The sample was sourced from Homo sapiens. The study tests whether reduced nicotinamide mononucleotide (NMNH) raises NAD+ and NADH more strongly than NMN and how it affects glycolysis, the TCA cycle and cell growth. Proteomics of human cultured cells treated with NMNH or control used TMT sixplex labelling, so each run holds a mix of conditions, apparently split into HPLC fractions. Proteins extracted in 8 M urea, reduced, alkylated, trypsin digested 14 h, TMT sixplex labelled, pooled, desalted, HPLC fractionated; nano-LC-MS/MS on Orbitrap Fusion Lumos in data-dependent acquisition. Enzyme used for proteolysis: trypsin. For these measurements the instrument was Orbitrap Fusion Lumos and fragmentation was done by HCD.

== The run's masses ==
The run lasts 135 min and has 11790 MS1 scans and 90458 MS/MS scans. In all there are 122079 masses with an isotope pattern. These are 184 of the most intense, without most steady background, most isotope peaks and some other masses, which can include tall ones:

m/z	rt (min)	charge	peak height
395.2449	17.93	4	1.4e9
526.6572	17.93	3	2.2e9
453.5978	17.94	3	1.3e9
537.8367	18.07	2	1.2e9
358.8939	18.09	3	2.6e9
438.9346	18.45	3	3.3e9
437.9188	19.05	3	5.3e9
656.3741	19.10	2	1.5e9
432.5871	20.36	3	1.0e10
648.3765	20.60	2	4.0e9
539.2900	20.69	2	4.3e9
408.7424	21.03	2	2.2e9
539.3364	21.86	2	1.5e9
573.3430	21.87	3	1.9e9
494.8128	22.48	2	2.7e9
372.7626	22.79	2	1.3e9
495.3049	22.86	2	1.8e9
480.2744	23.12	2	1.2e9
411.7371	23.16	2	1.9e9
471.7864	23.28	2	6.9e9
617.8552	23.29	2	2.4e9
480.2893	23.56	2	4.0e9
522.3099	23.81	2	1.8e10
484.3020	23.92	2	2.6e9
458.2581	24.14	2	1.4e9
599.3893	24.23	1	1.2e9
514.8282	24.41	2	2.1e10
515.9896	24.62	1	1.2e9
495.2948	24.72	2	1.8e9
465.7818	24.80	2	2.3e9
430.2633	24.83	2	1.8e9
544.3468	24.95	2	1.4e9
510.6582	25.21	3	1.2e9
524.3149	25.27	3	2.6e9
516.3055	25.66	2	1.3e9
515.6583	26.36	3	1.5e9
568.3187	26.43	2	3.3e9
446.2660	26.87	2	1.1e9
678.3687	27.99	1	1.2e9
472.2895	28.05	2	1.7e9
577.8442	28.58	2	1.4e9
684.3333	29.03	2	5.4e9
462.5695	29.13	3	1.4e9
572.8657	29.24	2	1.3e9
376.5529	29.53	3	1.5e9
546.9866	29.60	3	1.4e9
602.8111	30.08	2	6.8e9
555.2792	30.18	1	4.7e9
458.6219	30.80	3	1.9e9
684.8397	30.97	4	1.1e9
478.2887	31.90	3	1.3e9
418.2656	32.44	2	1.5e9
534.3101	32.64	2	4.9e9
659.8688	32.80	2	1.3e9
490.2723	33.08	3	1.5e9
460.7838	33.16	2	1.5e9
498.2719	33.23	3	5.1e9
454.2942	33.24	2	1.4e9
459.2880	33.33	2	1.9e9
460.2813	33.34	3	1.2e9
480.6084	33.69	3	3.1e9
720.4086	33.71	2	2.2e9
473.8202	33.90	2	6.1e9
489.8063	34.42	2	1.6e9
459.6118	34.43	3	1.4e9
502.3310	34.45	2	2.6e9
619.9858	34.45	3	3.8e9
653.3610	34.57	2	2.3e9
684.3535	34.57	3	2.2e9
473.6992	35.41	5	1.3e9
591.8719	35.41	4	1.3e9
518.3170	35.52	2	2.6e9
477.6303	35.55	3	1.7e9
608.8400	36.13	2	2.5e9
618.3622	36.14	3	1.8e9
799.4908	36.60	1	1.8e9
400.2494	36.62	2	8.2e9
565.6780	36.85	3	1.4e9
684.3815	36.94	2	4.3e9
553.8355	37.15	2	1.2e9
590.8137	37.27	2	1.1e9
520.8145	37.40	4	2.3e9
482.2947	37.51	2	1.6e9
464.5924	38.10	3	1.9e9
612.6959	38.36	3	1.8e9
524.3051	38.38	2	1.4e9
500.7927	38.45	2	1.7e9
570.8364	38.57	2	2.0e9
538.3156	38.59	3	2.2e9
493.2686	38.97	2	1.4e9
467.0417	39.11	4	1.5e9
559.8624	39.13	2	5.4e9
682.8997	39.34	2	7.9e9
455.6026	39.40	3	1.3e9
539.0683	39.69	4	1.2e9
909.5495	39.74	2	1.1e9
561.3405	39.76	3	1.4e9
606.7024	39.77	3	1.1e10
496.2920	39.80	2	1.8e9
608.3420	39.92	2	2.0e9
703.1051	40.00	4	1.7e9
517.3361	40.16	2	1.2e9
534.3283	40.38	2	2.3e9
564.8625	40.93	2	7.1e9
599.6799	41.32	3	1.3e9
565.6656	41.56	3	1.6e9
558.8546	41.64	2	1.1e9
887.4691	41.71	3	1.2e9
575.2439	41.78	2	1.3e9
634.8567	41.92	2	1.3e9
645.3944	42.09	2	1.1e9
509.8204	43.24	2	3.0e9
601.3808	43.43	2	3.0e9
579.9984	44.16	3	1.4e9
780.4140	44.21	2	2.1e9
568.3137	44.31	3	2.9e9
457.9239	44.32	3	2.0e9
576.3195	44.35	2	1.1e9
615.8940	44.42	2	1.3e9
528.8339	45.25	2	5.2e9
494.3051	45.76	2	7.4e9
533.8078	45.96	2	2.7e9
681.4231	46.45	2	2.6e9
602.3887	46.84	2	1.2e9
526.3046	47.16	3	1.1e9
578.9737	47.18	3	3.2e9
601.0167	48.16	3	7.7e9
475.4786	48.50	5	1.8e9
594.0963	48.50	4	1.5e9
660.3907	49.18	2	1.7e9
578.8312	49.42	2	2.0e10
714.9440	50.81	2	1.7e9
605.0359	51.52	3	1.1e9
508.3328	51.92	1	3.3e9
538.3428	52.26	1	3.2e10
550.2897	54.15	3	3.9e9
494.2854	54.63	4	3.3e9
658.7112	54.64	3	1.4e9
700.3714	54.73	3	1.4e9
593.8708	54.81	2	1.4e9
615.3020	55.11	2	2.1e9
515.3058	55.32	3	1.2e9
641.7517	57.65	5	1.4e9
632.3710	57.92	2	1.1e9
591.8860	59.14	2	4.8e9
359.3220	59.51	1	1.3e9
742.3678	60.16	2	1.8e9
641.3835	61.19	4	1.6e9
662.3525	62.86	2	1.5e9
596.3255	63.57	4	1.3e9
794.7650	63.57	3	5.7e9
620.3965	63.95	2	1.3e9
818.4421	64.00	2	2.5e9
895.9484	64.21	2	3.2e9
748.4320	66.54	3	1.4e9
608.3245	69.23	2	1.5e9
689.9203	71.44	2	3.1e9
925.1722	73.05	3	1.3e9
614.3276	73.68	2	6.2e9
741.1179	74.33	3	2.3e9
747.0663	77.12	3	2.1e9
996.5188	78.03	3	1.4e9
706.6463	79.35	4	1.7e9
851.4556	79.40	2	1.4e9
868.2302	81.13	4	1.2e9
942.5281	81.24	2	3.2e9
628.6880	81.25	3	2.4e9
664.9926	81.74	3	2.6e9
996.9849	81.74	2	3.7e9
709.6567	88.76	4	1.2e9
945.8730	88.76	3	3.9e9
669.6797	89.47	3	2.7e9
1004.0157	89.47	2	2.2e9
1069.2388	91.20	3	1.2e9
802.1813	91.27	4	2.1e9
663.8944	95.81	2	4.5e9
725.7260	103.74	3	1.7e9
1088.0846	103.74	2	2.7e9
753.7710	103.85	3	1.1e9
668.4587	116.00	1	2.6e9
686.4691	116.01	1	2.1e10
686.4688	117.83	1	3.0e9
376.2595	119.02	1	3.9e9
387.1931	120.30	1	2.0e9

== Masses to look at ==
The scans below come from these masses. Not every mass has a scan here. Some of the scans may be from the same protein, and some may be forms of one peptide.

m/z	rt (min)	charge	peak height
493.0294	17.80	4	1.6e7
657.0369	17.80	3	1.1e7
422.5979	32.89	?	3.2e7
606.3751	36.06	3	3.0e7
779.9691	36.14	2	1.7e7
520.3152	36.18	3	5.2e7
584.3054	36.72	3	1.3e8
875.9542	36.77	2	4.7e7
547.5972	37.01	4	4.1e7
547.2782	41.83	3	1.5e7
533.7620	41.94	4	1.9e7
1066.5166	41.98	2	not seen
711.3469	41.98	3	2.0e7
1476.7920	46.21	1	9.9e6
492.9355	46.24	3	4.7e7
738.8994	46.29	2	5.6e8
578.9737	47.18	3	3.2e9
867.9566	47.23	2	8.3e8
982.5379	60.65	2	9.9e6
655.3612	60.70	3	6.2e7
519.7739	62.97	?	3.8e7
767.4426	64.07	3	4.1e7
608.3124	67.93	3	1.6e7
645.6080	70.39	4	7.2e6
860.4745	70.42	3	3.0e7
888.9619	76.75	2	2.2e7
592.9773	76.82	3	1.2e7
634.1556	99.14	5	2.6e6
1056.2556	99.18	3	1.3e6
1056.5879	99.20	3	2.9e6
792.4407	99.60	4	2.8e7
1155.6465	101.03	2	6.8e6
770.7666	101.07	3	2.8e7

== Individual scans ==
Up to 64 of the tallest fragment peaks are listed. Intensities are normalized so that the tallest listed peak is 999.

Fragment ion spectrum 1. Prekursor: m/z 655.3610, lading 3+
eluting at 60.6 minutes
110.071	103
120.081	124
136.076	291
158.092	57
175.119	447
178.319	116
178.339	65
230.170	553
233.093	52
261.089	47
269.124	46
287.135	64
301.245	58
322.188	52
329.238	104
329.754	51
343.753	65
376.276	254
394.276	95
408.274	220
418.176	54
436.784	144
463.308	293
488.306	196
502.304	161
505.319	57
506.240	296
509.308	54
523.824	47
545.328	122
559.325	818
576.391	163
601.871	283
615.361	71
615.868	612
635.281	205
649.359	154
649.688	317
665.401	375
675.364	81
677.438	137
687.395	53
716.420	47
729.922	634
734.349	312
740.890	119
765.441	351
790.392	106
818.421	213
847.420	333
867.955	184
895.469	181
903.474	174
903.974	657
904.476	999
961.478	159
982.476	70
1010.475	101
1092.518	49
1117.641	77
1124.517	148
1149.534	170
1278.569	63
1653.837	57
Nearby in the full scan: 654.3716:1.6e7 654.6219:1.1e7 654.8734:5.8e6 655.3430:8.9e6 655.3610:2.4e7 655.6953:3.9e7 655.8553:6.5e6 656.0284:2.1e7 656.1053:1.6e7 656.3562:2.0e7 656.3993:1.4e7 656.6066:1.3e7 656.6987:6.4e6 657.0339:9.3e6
Identified fragments:
175.12 → y1
506.24 → y4
635.28 → y5
734.35 → y6
961.48 → y8
1092.52 → y9
1149.53 → y10
818.42 → y12^2+
329.24 → b1
343.75 → b2^2+
408.27 → b3^2+
436.78 → b4^2+
502.30 → b5^2+
1117.64 → b6
559.33 → b6^2+
615.87 → b7^2+
665.40 → b8^2+
729.92 → b9^2+
765.44 → b10^2+
158.09 → y1-NH3
287.14 → y2-NH3
418.18 → y3-NH3
301.25 → a1
649.36 → p-H2O^3+
649.69 → p-NH3^3+
233.09 → int(ME-CO)
261.09 → int(ME)
230.17 → cleaved tag
Ranked matches: {"(tmt)-VK(tmt)EGMNIVEAMER": "99%"}

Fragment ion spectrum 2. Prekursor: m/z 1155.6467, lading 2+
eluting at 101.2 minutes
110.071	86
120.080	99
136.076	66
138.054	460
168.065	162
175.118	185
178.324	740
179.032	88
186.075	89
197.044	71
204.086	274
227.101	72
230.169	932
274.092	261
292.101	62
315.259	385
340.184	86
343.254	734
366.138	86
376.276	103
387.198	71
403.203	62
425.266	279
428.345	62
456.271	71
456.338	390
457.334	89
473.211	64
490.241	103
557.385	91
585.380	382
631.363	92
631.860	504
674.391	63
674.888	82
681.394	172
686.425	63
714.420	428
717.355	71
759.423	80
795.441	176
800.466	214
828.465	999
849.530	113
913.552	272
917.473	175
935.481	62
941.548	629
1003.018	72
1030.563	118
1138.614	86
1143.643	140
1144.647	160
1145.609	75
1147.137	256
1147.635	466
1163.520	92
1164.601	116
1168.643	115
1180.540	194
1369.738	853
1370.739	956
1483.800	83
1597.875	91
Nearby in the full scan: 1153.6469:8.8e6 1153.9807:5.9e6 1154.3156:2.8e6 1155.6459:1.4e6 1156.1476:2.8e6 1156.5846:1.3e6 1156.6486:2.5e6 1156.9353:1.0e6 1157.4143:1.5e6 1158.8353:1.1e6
Identified fragments:
175.12 → y1
403.20 → y3
490.24 → y4
717.36 → y6
917.47 → y8
1030.56 → y9
1143.64 → y10
1369.74 → y12
343.25 → b1
456.34 → b2
585.38 → b3
714.42 → b4
828.47 → b5
941.55 → b6
473.21 → y4-NH3
315.26 → a1
428.35 → a2
557.39 → a3
686.43 → a4
800.47 → a5
913.55 → a6
1147.14 → p-NH3^2+
227.10 → int(PE)
340.18 → int(IPE)
230.17 → cleaved tag
1144.65 → y10 isotope
1147.64 → p-NH3^2+ isotope
1370.74 → y12 isotope
Ranked matches: {"(tmt)-IIEENIPELLSLNLSNNR": "99%"}

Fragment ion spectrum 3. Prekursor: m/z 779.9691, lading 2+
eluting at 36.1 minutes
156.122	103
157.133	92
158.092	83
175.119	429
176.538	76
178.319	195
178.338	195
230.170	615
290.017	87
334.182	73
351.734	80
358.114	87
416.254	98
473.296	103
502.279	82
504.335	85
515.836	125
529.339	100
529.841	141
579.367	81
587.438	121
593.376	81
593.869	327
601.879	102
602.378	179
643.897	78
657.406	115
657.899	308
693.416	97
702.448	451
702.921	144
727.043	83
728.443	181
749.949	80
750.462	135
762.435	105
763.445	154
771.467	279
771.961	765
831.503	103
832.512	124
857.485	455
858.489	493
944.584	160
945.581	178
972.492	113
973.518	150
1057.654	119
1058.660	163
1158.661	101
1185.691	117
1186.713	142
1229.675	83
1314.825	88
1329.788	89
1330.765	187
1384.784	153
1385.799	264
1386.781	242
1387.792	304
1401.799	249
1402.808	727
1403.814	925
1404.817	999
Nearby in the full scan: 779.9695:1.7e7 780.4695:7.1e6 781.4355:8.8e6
Identified fragments:
175.12 → y1
502.28 → y4
728.44 → y6
857.49 → y7
972.49 → y8
587.44 → b1
702.45 → b2
831.50 → b3
944.58 → b4
1057.65 → b5
529.34 → b5^2+
593.38 → b6^2+
657.41 → b7^2+
158.09 → y1-NH3
771.47 → p-NH3^2+
230.17 → cleaved tag
858.49 → y7 isotope
945.58 → b4 isotope
Ranked matches: {"(tmt)-K(tmt)DELLQQAR": "99%"}

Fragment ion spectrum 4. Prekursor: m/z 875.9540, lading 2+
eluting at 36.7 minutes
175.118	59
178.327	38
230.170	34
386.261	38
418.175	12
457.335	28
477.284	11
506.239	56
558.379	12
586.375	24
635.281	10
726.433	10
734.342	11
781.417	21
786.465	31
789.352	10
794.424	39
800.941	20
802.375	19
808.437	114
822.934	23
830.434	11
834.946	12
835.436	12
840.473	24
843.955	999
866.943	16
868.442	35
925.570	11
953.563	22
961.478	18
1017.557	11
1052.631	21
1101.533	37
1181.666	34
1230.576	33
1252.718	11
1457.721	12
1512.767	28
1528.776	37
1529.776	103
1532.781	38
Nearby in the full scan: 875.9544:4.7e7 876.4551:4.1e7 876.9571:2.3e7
Relative to scan 1, this peptide measures about 213.17 Da lighter. Recurring here: that scan's y1, y4, y5, y6 and y8.
Identified fragments:
175.12 → y1
506.24 → y4
635.28 → y5
734.34 → y6
961.48 → y8
457.34 → b2
586.38 → b3
1017.56 → b7
418.18 → y3-NH3
1101.53 → y10-CH4SO
1230.58 → y11-CH4SO
726.43 → b5-CH4SO
840.47 → b6-CH4SO
953.56 → b7-CH4SO
1052.63 → b8-CH4SO
1181.67 → b9-CH4SO
558.38 → a3
843.96 → p-CH4SO^2+
866.94 → p-H2O^2+
230.17 → cleaved tag
Ranked matches: {"VK(tmt)EGM(ox)NIVEAMER": "90%"}

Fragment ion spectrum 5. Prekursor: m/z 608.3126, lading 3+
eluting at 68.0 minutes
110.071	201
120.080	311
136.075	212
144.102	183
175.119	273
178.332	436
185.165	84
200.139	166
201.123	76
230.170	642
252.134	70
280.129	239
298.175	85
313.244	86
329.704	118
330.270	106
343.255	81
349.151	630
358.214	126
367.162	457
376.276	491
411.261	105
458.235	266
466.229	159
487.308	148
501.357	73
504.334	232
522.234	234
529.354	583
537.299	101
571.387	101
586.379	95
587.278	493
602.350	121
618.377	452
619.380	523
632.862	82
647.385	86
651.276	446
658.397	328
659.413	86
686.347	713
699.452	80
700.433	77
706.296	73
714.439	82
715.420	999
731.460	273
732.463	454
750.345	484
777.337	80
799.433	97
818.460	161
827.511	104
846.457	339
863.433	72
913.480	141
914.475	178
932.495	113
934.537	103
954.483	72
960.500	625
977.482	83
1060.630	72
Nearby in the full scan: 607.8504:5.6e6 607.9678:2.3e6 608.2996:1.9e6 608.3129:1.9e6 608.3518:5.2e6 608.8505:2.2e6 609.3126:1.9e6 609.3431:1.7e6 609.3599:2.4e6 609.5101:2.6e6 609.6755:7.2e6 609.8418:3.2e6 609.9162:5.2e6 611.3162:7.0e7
Against scan 4, this peptide measures about 72.02 Da heavier. Shared peaks include that scan's y1. Shifted by that mass: that scan's b2 to 529.35, b3 to 658.40.
Identified fragments:
175.12 → y1
522.23 → y4
651.28 → y5
750.35 → y6
863.43 → y7
977.48 → y8
529.35 → b2
658.40 → b3
329.70 → b3^2+
715.42 → b4
358.21 → b4^2+
846.46 → b5
960.50 → b6
537.30 → b7^2+
458.24 → y4-CH4SO
587.28 → y5-CH4SO
686.35 → y6-CH4SO
367.16 → y6-NH3^2+
799.43 → y7-CH4SO
913.48 → y8-CH4SO
501.36 → a2
818.46 → a5
230.17 → cleaved tag
Ranked matches: {"(tmt)-VK(lac)EGMNIVEAM(ox)ER": "75%", "anything else": "25%"}

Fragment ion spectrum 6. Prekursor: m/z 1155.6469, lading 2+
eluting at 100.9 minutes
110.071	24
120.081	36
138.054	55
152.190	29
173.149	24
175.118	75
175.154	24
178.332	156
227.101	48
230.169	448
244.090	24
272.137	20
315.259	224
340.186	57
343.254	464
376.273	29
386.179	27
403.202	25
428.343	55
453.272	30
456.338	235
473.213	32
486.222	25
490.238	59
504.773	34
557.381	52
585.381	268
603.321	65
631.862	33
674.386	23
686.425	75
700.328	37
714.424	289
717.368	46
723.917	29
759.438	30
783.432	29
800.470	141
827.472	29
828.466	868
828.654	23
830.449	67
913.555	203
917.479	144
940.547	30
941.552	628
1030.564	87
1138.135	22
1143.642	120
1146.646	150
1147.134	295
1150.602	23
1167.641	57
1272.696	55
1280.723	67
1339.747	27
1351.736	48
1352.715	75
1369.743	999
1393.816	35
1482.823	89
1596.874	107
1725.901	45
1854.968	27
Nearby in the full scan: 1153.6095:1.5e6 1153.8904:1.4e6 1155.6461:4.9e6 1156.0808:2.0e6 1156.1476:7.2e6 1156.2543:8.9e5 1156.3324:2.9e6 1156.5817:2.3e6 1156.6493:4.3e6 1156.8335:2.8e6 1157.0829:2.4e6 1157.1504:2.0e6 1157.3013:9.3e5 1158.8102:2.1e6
The same precursor as scan 2 and at about the same time. Shared peaks include scan 2's y1, y3, y4, y6, y8, y9, y10 and y12.
Identified fragments:
175.12 → y1
403.20 → y3
490.24 → y4
603.32 → y5
717.37 → y6
830.45 → y7
917.48 → y8
1030.56 → y9
1143.64 → y10
1272.70 → y11
1369.74 → y12
1482.82 → y13
1596.87 → y14
1725.90 → y15
1854.97 → y16
343.25 → b1
456.34 → b2
585.38 → b3
714.42 → b4
828.47 → b5
941.55 → b6
1167.64 → b8
1280.72 → b9
1393.82 → b10
272.14 → y2-NH3
386.18 → y3-NH3
473.21 → y4-NH3
1351.74 → y12-H2O
1352.72 → y12-NH3
315.26 → a1
428.34 → a2
557.38 → a3
686.43 → a4
800.47 → a5
913.56 → a6
1146.65 → p-H2O^2+
1147.13 → p-NH3^2+
227.10 → int(PE)
340.19 → int(IPE)
453.27 → int(IPEL)
486.22 → int(IEEN)
230.17 → cleaved tag
Ranked matches: {"(tmt)-IIEENIPELLSLNLSNNR": "99%"}

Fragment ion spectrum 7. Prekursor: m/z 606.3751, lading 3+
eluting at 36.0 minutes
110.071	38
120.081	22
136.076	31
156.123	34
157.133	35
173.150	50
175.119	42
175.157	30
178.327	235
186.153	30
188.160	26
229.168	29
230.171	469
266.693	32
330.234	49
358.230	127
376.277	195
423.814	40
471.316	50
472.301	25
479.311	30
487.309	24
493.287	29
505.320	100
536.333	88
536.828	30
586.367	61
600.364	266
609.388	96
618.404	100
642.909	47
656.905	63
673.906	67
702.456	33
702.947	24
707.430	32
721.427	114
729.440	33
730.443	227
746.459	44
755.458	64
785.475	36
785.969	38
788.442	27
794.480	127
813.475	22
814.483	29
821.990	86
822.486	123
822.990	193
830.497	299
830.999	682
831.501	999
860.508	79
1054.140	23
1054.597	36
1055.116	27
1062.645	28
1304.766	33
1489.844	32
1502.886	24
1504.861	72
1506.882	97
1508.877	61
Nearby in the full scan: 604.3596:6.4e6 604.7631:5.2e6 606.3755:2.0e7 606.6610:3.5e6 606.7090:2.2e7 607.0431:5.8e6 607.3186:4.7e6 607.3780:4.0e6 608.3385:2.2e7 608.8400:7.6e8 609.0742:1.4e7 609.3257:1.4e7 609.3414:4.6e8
Identified fragments:
376.28 → y1
505.32 → y2
618.40 → y3
746.46 → y4
860.51 → y5
609.39 → y6^2+
673.91 → y7^2+
730.44 → y8^2+
358.23 → b1
471.32 → b2
600.36 → b3
479.31 → b4^2+
536.33 → b5^2+
656.91 → b7^2+
721.43 → b8^2+
487.31 → y2-H2O
729.44 → y4-NH3
330.23 → a1
230.17 → cleaved tag
Ranked matches: {"(tmt)-QLEK(tmt)NQLEK(tmt)": "99%"}

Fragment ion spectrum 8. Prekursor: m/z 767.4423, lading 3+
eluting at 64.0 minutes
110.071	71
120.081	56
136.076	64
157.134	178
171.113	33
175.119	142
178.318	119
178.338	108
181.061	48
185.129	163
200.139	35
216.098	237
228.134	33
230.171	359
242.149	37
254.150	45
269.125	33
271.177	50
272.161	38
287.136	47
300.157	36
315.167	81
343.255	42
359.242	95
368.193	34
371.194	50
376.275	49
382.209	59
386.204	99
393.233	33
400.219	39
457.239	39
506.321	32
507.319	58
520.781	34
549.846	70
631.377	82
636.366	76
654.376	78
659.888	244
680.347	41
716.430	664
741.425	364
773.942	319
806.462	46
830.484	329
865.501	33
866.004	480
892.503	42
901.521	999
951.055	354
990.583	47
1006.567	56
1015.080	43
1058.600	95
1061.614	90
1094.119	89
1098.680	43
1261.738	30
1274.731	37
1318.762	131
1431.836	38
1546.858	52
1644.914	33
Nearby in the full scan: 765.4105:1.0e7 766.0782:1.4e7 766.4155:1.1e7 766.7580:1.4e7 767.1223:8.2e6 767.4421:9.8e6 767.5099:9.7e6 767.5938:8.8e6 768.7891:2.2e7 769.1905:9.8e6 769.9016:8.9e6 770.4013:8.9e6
Identified fragments:
175.12 → y1
359.24 → y3
741.43 → y7
1098.68 → y8
549.85 → y8^2+
1261.74 → y9
631.38 → y9^2+
1318.76 → y10
659.89 → y10^2+
1431.84 → y11
716.43 → y11^2+
773.94 → y12^2+
830.48 → y13^2+
866.00 → y14^2+
901.52 → y15^2+
951.06 → y16^2+
1015.08 → y17^2+
1058.60 → y18^2+
1094.12 → y19^2+
185.13 → b2
272.16 → b3
400.22 → b4
271.18 → y2-NH3
1006.57 → y17-NH3^2+
254.15 → b3-H2O
382.21 → b4-H2O
157.13 → a2
171.11 → int(VA)
200.14 → int(QV-CO)
216.10 → int(SQ)
228.13 → int(QV)
242.15 → int(VAA)
269.13 → int(ASQ-H2O)
287.14 → int(ASQ)
300.16 → int(ALD)
315.17 → int(SQV)
371.19 → int(AALD)
386.20 → int(ASQV)
136.08 → immonium Y
230.17 → cleaved tag
Ranked matches: {"IASQVAALDLGYK(tmt)PGVEAIR": "99%"}

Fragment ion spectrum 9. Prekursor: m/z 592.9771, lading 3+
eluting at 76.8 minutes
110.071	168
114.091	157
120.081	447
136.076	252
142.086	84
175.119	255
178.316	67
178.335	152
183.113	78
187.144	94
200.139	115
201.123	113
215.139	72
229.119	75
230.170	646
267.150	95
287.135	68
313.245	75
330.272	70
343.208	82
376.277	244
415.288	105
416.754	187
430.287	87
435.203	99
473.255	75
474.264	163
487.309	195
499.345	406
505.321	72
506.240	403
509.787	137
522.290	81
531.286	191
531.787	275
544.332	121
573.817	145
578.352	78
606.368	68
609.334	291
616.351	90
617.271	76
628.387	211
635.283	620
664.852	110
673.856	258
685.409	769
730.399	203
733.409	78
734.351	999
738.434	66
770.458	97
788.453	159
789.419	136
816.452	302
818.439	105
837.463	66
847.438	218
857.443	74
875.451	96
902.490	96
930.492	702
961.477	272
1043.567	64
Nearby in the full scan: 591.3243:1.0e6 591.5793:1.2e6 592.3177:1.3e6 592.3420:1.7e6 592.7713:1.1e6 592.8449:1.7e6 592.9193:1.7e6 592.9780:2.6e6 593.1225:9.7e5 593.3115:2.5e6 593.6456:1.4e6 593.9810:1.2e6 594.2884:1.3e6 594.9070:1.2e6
Compared with scan 1, the neutral mass is about 187.15 Da lighter. The peaks in common include scan 1's y1, y4, y5, y6 and y8. Shifted by that mass, divided by the ion's charge: scan 1's b4^2+ to 343.21, b6 to 930.49, b7^2+ to 522.29.
Identified fragments:
175.12 → y1
435.20 → y3
506.24 → y4
635.28 → y5
734.35 → y6
847.44 → y7
961.48 → y8
499.35 → b2
628.39 → b3
685.41 → b4
343.21 → b4^2+
816.45 → b5
930.49 → b6
1043.57 → b7
522.29 → b7^2+
287.14 → y2-NH3
617.27 → y5-H2O
788.45 → a5
201.12 → int(VE-CO)
229.12 → int(VE)
230.17 → cleaved tag
Ranked matches: {"(tmt)-VK(ac)EGMNIVEAMER": "90%"}

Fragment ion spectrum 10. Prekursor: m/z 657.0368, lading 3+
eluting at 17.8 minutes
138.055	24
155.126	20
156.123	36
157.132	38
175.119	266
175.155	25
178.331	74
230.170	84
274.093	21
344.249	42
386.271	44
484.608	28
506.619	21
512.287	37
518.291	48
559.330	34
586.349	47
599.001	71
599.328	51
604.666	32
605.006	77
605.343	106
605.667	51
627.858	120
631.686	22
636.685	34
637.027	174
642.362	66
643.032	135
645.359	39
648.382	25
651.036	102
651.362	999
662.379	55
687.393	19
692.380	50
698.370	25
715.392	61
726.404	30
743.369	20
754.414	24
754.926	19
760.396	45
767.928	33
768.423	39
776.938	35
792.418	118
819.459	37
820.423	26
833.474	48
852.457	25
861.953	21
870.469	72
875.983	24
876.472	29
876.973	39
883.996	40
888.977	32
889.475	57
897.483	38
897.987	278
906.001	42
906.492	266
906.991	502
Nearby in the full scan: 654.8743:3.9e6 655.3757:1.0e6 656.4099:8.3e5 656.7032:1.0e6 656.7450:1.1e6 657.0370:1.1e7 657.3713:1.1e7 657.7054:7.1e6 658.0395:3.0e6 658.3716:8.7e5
Identified fragments:
175.12 → y1
518.29 → y4
760.40 → y6
559.33 → y7^2+
627.86 → y8^2+
692.38 → y9^2+
792.42 → y11^2+
386.27 → b1
586.35 → b3
715.39 → b4
852.46 → b5
662.38 → b7^2+
726.40 → b8^2+
776.94 → b9^2+
833.47 → b10^2+
897.99 → b11^2+
743.37 → y6-NH3
698.37 → b4-NH3
767.93 → b9-H2O^2+
768.42 → b9-NH3^2+
889.48 → b11-NH3^2+
687.39 → a4
651.04 → p-H2O^3+
651.36 → p-NH3^3+
230.17 → cleaved tag
Ranked matches: {"(tmt)-RAEEHK(tmt)NQTIER": "99%"}

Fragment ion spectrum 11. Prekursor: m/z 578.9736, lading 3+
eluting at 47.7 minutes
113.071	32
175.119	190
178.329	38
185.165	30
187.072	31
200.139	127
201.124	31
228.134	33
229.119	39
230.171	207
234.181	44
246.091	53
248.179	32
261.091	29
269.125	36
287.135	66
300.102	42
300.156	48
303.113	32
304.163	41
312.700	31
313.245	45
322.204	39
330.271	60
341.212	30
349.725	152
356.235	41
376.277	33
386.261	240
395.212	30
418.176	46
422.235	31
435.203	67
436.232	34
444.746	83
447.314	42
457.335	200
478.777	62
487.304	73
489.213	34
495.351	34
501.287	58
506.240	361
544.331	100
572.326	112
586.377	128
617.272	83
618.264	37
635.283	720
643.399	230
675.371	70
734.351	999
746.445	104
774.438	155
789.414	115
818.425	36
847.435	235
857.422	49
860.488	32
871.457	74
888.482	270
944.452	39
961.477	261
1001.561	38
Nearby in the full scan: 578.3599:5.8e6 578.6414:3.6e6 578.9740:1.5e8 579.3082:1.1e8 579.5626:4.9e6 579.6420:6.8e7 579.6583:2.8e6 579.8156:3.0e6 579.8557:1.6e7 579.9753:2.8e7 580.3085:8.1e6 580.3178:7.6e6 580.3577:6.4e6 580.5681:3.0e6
Compared with scan 1, this peptide measures about 229.16 Da lighter. Shared peaks include scan 1's y1, y4, y5, y6, y8 and y12^2+. Shifted by that mass, divided by the ion's charge: that scan's b4^2+ to 322.20, b6 to 888.48, b6^2+ to 444.75, b7^2+ to 501.29.
Identified fragments:
175.12 → y1
304.16 → y2
435.20 → y3
506.24 → y4
635.28 → y5
734.35 → y6
847.44 → y7
961.48 → y8
818.43 → y12^2+
457.34 → b2
586.38 → b3
643.40 → b4
322.20 → b4^2+
774.44 → b5
888.48 → b6
444.75 → b6^2+
1001.56 → b7
501.29 → b7^2+
287.14 → y2-NH3
418.18 → y3-NH3
489.21 → y4-NH3
617.27 → y5-H2O
944.45 → y8-NH3
871.46 → b6-NH3
436.23 → b6-NH3^2+
746.45 → a5
860.49 → a6
187.07 → int(EG)
200.14 → int(NI-CO)
201.12 → int(VE-CO)
228.13 → int(NI)
229.12 → int(VE)
246.09 → int(MN)
261.09 → int(ME)
300.16 → int(VEA)
303.11 → int(GMN)
544.33 → int(K(tmt)EG)
675.37 → int(K(tmt)EGM)
230.17 → cleaved tag
Ranked matches: {"VK(tmt)EGMNIVEAMER": "99%"}

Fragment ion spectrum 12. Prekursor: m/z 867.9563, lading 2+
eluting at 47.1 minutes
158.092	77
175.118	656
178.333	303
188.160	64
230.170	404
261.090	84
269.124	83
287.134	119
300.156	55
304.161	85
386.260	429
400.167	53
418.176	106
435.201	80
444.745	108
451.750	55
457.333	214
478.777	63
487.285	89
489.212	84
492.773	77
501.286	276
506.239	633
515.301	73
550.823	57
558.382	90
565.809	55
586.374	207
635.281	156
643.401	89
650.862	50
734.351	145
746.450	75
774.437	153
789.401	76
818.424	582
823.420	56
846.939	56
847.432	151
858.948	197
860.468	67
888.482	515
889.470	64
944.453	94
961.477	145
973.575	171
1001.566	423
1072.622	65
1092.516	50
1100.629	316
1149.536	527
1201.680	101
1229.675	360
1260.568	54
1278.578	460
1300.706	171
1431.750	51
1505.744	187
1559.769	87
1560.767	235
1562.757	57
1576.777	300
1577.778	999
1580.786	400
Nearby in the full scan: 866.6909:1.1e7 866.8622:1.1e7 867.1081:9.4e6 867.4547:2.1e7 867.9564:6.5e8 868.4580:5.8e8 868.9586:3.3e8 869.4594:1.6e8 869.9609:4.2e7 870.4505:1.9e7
The same neutral mass as scan 11, in a different charge state. Shared peaks include that scan's y2, y3, y4, y5, y6, y7, y8 and y12^2+.
Identified fragments:
175.12 → y1
304.16 → y2
435.20 → y3
506.24 → y4
635.28 → y5
734.35 → y6
847.43 → y7
961.48 → y8
1092.52 → y9
1149.54 → y10
1278.58 → y11
818.42 → y12^2+
457.33 → b2
586.37 → b3
643.40 → b4
774.44 → b5
888.48 → b6
444.75 → b6^2+
1001.57 → b7
501.29 → b7^2+
1100.63 → b8
550.82 → b8^2+
1229.68 → b9
1300.71 → b10
650.86 → b10^2+
1431.75 → b11
158.09 → y1-NH3
287.13 → y2-NH3
418.18 → y3-NH3
489.21 → y4-NH3
944.45 → y8-NH3
1260.57 → y11-H2O
492.77 → b7-NH3^2+
558.38 → a3
973.58 → a7
1201.68 → a9
858.95 → p-H2O^2+
261.09 → int(ME)
300.16 → int(VEA)
230.17 → cleaved tag
Ranked matches: {"VK(tmt)EGMNIVEAMER": "99%"}

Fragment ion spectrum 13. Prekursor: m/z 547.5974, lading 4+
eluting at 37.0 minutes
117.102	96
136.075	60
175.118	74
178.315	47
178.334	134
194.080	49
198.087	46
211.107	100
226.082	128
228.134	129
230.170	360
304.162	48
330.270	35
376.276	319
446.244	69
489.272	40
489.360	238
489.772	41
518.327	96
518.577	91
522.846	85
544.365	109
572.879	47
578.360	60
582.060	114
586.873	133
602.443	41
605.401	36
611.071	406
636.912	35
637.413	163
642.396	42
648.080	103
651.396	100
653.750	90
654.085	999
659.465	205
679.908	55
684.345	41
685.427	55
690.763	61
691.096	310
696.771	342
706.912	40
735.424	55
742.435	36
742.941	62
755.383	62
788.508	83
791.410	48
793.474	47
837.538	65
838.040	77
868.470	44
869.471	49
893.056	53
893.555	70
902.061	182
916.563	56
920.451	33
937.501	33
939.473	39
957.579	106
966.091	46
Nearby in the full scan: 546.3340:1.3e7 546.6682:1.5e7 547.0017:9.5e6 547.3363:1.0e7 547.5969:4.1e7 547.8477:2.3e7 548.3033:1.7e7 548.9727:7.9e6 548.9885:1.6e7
Identified fragments:
376.28 → y1
489.36 → y2
602.44 → y3
788.51 → b3
793.47 → b10^2+
230.17 → cleaved tag
Ranked matches: {"(tmt)-SK(tmt)NDLSQLQLLIK(tmt)": "90%"}

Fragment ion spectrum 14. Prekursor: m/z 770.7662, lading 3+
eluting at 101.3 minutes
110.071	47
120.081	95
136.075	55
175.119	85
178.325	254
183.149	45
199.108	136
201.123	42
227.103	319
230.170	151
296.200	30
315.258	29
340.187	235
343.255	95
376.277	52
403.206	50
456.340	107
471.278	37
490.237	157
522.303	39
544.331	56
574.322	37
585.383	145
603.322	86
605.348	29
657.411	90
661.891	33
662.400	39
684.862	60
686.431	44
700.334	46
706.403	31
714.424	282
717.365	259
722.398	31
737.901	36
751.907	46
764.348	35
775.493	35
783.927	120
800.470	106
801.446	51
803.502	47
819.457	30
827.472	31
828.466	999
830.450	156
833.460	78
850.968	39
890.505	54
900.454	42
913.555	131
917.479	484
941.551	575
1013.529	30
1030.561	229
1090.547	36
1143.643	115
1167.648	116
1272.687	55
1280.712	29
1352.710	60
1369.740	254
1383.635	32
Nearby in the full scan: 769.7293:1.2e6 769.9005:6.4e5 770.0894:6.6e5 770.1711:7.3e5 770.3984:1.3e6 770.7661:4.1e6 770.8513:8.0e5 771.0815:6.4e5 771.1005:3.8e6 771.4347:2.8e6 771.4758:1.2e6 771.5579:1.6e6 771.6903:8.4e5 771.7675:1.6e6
The same neutral mass as scan 2, at another charge and at about the same time. Shared peaks include scan 2's y1, y3, y4, y6, y8, y9, y10 and y12.
Identified fragments:
175.12 → y1
403.21 → y3
490.24 → y4
603.32 → y5
717.37 → y6
830.45 → y7
917.48 → y8
1030.56 → y9
1143.64 → y10
1272.69 → y11
1369.74 → y12
343.26 → b1
456.34 → b2
585.38 → b3
714.42 → b4
828.47 → b5
941.55 → b6
1167.65 → b8
700.33 → y6-NH3
900.45 → y8-NH3
1013.53 → y9-NH3
1352.71 → y12-NH3
315.26 → a1
686.43 → a4
800.47 → a5
913.56 → a6
199.11 → int(PE-CO)
201.12 → int(LS)
227.10 → int(PE)
340.19 → int(IPE)
230.17 → cleaved tag
Ranked matches: {"(tmt)-IIEENIPELLSLNLSNNR": "99%"}

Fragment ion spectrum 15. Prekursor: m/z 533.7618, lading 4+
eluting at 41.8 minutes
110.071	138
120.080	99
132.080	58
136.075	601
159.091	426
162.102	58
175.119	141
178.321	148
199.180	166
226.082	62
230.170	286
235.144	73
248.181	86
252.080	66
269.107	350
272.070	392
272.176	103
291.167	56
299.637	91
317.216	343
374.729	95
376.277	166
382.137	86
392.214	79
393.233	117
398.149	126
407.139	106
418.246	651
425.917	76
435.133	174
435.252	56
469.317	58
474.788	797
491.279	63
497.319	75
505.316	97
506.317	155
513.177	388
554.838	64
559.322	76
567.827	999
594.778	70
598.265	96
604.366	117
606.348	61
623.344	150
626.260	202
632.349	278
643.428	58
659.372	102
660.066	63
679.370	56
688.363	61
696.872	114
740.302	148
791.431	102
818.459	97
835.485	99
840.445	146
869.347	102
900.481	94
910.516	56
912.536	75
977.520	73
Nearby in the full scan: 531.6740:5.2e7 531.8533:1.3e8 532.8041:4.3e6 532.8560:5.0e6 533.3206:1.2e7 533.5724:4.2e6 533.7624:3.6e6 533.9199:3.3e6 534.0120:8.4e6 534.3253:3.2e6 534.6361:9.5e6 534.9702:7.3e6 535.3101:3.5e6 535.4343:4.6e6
Identified fragments:
175.12 → y1
317.22 → y3^2+
374.73 → y4^2+
835.49 → y5
418.25 → y5^2+
474.79 → y6^2+
567.83 → y7^2+
632.35 → y8^2+
696.87 → y9^2+
269.11 → b2
398.15 → b3
513.18 → b4
626.26 → b5
740.30 → b6
869.35 → b7
818.46 → y5-NH3
623.34 → y8-H2O^2+
688.36 → y9-NH3^2+
598.27 → a5
382.14 → int(HED)
110.07 → immonium H
159.09 → immonium W
230.17 → cleaved tag
Ranked matches: {"MHEDINEEWISDK(tmt)TR": "99%"}

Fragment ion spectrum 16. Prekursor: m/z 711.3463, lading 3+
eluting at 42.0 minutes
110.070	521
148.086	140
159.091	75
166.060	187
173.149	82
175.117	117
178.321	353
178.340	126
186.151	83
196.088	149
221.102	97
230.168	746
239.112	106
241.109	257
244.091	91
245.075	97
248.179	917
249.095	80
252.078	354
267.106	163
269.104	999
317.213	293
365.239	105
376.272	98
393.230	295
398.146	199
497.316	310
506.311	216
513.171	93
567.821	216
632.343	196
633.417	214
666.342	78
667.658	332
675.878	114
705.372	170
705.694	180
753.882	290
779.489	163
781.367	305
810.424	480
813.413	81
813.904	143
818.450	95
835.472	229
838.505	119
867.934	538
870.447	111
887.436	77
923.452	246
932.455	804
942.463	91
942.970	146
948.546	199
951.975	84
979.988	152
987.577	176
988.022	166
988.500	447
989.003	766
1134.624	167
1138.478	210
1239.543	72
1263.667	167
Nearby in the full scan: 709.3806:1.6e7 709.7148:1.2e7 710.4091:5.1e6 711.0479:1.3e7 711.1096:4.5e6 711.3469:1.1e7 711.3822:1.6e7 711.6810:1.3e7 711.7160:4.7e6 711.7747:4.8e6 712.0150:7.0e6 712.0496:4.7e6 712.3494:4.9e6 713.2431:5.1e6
Same neutral mass as scan 15, at another charge and at about the same time. Shared peaks include that scan's b2, b3, b4, y1, y3^2+, y5, y7^2+ and y8^2+.
Identified fragments:
175.12 → y1
633.42 → y3
317.21 → y3^2+
835.47 → y5
948.55 → y6
1134.62 → y7
567.82 → y7^2+
1263.67 → y8
632.34 → y8^2+
753.88 → y10^2+
810.42 → y11^2+
867.93 → y12^2+
932.46 → y13^2+
667.66 → y14^3+
269.10 → b2
398.15 → b3
513.17 → b4
818.45 → y5-NH3
923.45 → y13-H2O^2+
241.11 → a2
110.07 → immonium H
159.09 → immonium W
230.17 → cleaved tag
Ranked matches: {"MHEDINEEWISDK(tmt)TR": "99%"}

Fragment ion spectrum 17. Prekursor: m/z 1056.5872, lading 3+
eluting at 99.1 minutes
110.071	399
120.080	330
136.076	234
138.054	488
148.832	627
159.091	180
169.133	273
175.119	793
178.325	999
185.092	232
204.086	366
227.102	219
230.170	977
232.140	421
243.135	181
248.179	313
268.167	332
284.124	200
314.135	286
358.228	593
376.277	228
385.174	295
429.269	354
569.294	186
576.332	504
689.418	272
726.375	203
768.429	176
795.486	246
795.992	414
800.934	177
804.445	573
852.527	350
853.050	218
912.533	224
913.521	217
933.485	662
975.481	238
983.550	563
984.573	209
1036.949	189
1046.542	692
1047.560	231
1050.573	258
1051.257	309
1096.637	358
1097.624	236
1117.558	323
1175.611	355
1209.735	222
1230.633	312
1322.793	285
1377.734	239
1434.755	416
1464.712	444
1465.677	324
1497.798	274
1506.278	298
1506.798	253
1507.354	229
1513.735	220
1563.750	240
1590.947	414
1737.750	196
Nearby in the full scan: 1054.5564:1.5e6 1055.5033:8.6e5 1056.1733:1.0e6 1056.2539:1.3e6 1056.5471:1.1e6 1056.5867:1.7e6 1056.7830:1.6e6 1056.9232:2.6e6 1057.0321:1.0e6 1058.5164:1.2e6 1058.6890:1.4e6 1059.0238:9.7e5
Identified fragments:
175.12 → y1
983.55 → y6
1096.64 → y7
1209.74 → y8
1322.79 → y9
795.49 → y12^2+
358.23 → b1
429.27 → b2
576.33 → b3
689.42 → b4
804.45 → b5
933.49 → b6
1175.61 → b8
1464.71 → b11
1050.57 → p-NH3^3+
268.17 → int(PVA)
110.07 → immonium H
120.08 → immonium F
230.17 → cleaved tag
795.99 → y12^2+ isotope
Ranked matches: {"(tmt)-QAFLDELESSDLPVALLLAQHK(tmt)DR selected as M+1": "99%"}

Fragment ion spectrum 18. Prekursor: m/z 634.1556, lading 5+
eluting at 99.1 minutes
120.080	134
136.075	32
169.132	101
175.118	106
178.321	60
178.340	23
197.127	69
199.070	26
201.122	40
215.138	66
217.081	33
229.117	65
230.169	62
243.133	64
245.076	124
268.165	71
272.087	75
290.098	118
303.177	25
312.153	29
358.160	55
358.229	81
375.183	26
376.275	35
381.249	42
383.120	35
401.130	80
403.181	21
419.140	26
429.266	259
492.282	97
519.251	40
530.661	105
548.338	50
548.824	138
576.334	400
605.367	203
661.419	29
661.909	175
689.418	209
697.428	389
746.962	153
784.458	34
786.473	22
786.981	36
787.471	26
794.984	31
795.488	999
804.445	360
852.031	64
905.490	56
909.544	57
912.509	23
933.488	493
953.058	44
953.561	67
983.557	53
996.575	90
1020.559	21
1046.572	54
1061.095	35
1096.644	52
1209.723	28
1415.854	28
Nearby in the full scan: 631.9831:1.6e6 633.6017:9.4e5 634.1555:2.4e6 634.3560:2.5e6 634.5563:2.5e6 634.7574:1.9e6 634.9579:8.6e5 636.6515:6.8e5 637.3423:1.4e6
Identified fragments:
175.12 → y1
784.46 → y4
983.56 → y6
492.28 → y6^2+
1096.64 → y7
548.82 → y7^2+
1209.72 → y8
605.37 → y8^2+
661.91 → y9^2+
697.43 → y10^2+
746.96 → y11^2+
795.49 → y12^2+
530.66 → y12^3+
852.03 → y13^2+
909.54 → y14^2+
953.06 → y15^2+
996.58 → y16^2+
1061.10 → y17^2+
358.23 → b1
429.27 → b2
576.33 → b3
689.42 → b4
804.45 → b5
933.49 → b6
1046.57 → b7
786.98 → y12-NH3^2+
548.34 → a3
661.42 → a4
905.49 → a6
169.13 → int(PV-CO)
197.13 → int(PV)
199.07 → int(ES-H2O)
201.12 → int(LD-CO)
215.14 → int(EL-CO)
217.08 → int(ES)
229.12 → int(LD)
243.13 → int(EL)
245.08 → int(DE)
268.17 → int(PVA)
272.09 → int(SSD-H2O)
290.10 → int(SSD)
358.16 → int(LDE)
381.25 → int(LPVA)
403.18 → int(SSDL)
419.14 → int(ESSD)
120.08 → immonium F
230.17 → cleaved tag
953.56 → y15^2+ isotope
Ranked matches: {"(tmt)-QAFLDELESSDLPVALLLAQHK(tmt)DR": "99%"}

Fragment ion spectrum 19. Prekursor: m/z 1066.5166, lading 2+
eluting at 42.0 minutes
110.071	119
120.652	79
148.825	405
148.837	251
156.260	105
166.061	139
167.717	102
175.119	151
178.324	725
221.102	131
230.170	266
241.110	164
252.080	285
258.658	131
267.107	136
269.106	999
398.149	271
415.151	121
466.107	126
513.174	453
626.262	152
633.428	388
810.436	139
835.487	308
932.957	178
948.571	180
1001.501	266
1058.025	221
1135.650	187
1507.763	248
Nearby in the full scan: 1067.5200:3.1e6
Same neutral mass as scan 15, at another charge and at about the same time. The peaks in common include that scan's b2, b3, b4, b5, y1 and y5.
Identified fragments:
175.12 → y1
633.43 → y3
835.49 → y5
948.57 → y6
810.44 → y11^2+
269.11 → b2
398.15 → b3
513.17 → b4
626.26 → b5
241.11 → a2
110.07 → immonium H
230.17 → cleaved tag
Ranked matches: {"MHEDINEEWISDK(tmt)TR": "99%"}

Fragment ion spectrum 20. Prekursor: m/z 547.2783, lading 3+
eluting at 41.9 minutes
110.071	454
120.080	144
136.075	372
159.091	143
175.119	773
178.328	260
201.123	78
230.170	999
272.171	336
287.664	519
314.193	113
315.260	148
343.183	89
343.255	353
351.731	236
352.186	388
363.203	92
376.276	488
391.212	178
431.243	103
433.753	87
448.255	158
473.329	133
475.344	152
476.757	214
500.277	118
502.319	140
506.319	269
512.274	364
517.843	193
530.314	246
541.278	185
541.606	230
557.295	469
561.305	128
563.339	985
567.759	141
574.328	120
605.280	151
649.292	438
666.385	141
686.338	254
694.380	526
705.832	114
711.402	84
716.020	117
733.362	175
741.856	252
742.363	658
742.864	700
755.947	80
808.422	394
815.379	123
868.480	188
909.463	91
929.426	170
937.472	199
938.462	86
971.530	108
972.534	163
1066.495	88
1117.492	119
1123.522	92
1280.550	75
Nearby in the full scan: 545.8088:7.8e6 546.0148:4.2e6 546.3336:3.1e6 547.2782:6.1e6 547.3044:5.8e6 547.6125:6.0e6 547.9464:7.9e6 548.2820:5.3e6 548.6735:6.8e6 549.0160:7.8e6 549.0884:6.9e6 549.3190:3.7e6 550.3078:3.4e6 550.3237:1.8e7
Identified fragments:
175.12 → y1
574.33 → y4
287.66 → y4^2+
352.19 → y5^2+
567.76 → y9^2+
649.29 → y10^2+
343.26 → b1
506.32 → b2
563.34 → b3
694.38 → b4
808.42 → b5
937.47 → b6
1066.50 → b7
1123.52 → b8
733.36 → b10^2+
314.19 → y2-NH3
500.28 → y3-NH3
557.30 → y4-NH3
686.34 → y5-NH3
343.18 → y5-H2O^2+
815.38 → y6-NH3
929.43 → y7-NH3
1117.49 → y9-NH3
1280.55 → y10-NH3
315.26 → a1
666.39 → a4
541.28 → p-H2O^3+
541.61 → p-NH3^3+
136.08 → immonium Y
159.09 → immonium W
230.17 → cleaved tag
Ranked matches: {"(tmt)-LYGMNEEGWRR": "99%"}

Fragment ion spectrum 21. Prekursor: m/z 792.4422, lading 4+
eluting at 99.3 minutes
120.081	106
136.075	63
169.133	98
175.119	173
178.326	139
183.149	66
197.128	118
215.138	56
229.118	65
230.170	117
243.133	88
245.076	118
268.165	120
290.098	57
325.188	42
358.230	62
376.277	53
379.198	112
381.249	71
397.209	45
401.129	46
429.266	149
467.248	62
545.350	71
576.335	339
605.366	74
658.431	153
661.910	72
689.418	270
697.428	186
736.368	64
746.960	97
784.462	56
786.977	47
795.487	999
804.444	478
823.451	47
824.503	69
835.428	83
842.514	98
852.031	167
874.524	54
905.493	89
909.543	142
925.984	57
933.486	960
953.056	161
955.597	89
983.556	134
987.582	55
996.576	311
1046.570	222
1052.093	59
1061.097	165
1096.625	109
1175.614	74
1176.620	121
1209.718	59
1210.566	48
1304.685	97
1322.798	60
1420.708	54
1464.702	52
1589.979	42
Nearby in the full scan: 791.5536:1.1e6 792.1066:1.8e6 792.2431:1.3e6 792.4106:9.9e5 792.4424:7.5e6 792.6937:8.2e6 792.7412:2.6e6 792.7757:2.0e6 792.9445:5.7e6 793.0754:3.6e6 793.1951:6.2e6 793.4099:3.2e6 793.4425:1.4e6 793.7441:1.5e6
The same neutral mass as scan 18, in a different charge state and at about the same time. Shared peaks include that scan's y10^2+, y11^2+, y12^2+, y13^2+, y14^2+, y15^2+, y16^2+ and y17^2+.
Identified fragments:
175.12 → y1
784.46 → y4
983.56 → y6
1209.72 → y8
605.37 → y8^2+
1322.80 → y9
661.91 → y9^2+
697.43 → y10^2+
746.96 → y11^2+
1589.98 → y12
795.49 → y12^2+
852.03 → y13^2+
909.54 → y14^2+
953.06 → y15^2+
996.58 → y16^2+
1061.10 → y17^2+
358.23 → b1
429.27 → b2
576.34 → b3
689.42 → b4
804.44 → b5
933.49 → b6
1046.57 → b7
1175.61 → b8
1464.70 → b11
786.98 → y12-NH3^2+
1052.09 → y17-H2O^2+
905.49 → a6
169.13 → int(PV-CO)
197.13 → int(PV)
215.14 → int(EL-CO)
229.12 → int(LD)
243.13 → int(EL)
245.08 → int(DE)
268.17 → int(PVA)
290.10 → int(SSD)
381.25 → int(LPVA)
120.08 → immonium F
230.17 → cleaved tag
Ranked matches: {"(tmt)-QAFLDELESSDLPVALLLAQHK(tmt)DR": "99%"}
Apparently also in the isolation window: (tmt)-TLTLPSLPLNSADEIYELR (3+, m/z 792.11): b3 545.35, b4 658.43, b6 842.51, b7 955.60

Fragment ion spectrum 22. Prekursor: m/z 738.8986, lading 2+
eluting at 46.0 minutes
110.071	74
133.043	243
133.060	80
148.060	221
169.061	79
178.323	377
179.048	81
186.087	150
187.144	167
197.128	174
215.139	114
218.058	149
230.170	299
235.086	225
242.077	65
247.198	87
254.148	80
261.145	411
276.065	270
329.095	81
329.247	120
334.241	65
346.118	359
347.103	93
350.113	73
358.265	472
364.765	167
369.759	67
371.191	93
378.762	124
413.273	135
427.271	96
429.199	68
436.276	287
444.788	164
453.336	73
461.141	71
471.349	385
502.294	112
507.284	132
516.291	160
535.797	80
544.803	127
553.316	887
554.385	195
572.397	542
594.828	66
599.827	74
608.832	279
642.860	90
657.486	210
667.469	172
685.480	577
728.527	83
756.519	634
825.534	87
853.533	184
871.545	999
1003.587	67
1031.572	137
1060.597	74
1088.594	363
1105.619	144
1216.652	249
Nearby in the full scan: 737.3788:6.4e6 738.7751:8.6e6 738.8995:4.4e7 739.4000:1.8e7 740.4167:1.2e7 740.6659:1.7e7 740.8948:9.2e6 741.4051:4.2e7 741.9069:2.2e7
Identified fragments:
148.06 → y1
261.15 → y2
471.35 → b2
572.40 → b3
685.48 → b4
756.52 → b5
378.76 → b5^2+
871.55 → b6
436.28 → b6^2+
1031.57 → b7
516.29 → b7^2+
1088.59 → b8
544.80 → b8^2+
1216.65 → b9
608.83 → b9^2+
371.19 → y3-H2O
429.20 → y4-NH3
453.34 → b2-H2O
554.39 → b3-H2O
667.47 → b4-H2O
369.76 → b5-H2O^2+
853.53 → b6-H2O
427.27 → b6-H2O^2+
507.28 → b7-H2O^2+
535.80 → b8-H2O^2+
599.83 → b9-H2O^2+
657.49 → a4
728.53 → a5
1003.59 → a7
1060.60 → a8
186.09 → int(GQ)
187.14 → int(IT-CO)
197.13 → int(IT-H2O)
215.14 → int(IT)
218.06 → int(C(cam)G)
276.07 → int(DC(cam))
346.12 → int(C(cam)GQ)
347.10 → int(ADC(cam))
133.04 → immonium C(cam)
230.17 → cleaved tag
Ranked matches: {"K(tmt)ITIADC(cam)GQLE": "98%"}

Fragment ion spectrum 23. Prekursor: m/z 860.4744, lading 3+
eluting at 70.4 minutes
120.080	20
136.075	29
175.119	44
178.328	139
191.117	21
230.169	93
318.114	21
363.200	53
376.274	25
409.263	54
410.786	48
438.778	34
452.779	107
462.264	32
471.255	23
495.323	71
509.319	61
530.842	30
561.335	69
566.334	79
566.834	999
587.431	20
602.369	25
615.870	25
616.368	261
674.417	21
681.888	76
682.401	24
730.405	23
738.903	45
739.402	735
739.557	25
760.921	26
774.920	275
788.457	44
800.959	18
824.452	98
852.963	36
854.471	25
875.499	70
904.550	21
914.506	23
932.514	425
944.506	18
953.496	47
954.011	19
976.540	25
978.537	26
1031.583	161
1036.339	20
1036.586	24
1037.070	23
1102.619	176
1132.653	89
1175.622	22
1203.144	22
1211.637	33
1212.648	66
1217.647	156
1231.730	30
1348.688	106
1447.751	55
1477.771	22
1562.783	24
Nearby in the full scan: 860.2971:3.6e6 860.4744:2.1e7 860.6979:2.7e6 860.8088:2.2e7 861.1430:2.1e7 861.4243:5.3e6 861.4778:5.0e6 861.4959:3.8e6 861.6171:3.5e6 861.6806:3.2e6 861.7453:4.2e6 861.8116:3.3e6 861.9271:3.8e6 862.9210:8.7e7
Identified fragments:
175.12 → y1
363.20 → y3
462.26 → y4
561.34 → y5
674.42 → y6
788.46 → y7
875.50 → y8
932.51 → y9
1031.58 → y10
1102.62 → y11
1217.65 → y12
1348.69 → y13
1447.75 → y14
1562.78 → y15
587.43 → b1
409.26 → b3^2+
904.55 → b4
452.78 → b4^2+
509.32 → b5^2+
1132.65 → b6
566.83 → b6^2+
1231.73 → b7
616.37 → b7^2+
681.89 → b8^2+
739.40 → b9^2+
774.92 → b10^2+
824.45 → b11^2+
852.96 → b12^2+
953.50 → b14^2+
1203.14 → b19^2+
914.51 → y9-H2O
854.47 → p-H2O^3+
230.17 → cleaved tag
Ranked matches: {"(tmt)-K(tmt)TESIDVMDAVGSNIVVSTR": "99%"}

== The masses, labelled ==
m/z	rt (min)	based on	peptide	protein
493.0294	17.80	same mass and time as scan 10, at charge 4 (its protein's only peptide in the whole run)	(tmt)-RAEEHK(tmt)NQTIER	INO80B (rests on one peptide)
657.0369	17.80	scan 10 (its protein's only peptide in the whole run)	(tmt)-RAEEHK(tmt)NQTIER	INO80B (rests on one peptide)
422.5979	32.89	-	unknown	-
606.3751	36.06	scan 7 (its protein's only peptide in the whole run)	(tmt)-QLEK(tmt)NQLEK(tmt)	EIF2A (rests on one peptide)
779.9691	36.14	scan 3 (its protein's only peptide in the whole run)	(tmt)-K(tmt)DELLQQAR	AMFR (rests on one peptide)
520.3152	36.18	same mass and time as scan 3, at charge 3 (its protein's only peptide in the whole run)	(tmt)-K(tmt)DELLQQAR	AMFR (rests on one peptide)
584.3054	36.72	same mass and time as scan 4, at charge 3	VK(tmt)EGM(ox)NIVEAMER	PPIA
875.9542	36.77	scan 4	VK(tmt)EGM(ox)NIVEAMER	PPIA
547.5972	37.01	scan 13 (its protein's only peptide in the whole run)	(tmt)-SK(tmt)NDLSQLQLLIK(tmt)	SFR1 (rests on one peptide)
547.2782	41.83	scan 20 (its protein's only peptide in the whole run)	(tmt)-LYGMNEEGWRR	CTSL (rests on one peptide)
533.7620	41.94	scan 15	MHEDINEEWISDK(tmt)TR	NDUFS1
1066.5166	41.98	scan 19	MHEDINEEWISDK(tmt)TR	NDUFS1
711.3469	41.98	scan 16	MHEDINEEWISDK(tmt)TR	NDUFS1
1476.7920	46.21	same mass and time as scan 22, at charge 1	K(tmt)ITIADC(cam)GQLE	PPIA
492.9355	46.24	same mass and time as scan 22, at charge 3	K(tmt)ITIADC(cam)GQLE	PPIA
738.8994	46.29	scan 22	K(tmt)ITIADC(cam)GQLE	PPIA
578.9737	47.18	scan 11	VK(tmt)EGMNIVEAMER	PPIA
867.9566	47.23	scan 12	VK(tmt)EGMNIVEAMER	PPIA
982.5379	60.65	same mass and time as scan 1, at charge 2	(tmt)-VK(tmt)EGMNIVEAMER	PPIA
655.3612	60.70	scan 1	(tmt)-VK(tmt)EGMNIVEAMER	PPIA
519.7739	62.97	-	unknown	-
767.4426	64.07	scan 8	IASQVAALDLGYK(tmt)PGVEAIR	NDUFS1
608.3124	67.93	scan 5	(tmt)-VK(lac)EGMNIVEAM(ox)ER (uncertain)	PPIA, if the peptide is right
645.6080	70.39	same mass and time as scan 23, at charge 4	(tmt)-K(tmt)TESIDVMDAVGSNIVVSTR	NDUFS1
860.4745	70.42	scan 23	(tmt)-K(tmt)TESIDVMDAVGSNIVVSTR	NDUFS1
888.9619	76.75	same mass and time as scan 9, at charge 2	(tmt)-VK(ac)EGMNIVEAMER	PPIA
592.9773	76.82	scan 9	(tmt)-VK(ac)EGMNIVEAMER	PPIA
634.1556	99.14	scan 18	(tmt)-QAFLDELESSDLPVALLLAQHK(tmt)DR	MNAT1
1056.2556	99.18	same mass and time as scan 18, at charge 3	(tmt)-QAFLDELESSDLPVALLLAQHK(tmt)DR	MNAT1
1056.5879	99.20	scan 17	(tmt)-QAFLDELESSDLPVALLLAQHK(tmt)DR selected as M+1	MNAT1
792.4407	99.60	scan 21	(tmt)-QAFLDELESSDLPVALLLAQHK(tmt)DR	MNAT1
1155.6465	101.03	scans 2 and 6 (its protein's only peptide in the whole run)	(tmt)-IIEENIPELLSLNLSNNR	NXF1 (rests on one peptide)
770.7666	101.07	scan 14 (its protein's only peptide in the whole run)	(tmt)-IIEENIPELLSLNLSNNR	NXF1 (rests on one peptide)

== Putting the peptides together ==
- Scans 1, 4, 9, 11, 12 and 22: 2 peptides of Peptidyl-prolyl cis-trans isomerase A (PPIA, P62937). These scans cover residues 132-144 and 155-165 of its 165 residues. Scan 5 may belong here too.
- Scans 8, 15, 16, 19 and 23: 3 peptides of NADH-ubiquinone oxidoreductase 75 kDa subunit, mitochondrial (NDUFS1, P28331). These scans cover residues 247-266, 277-291 and 519-538 of its 727 residues.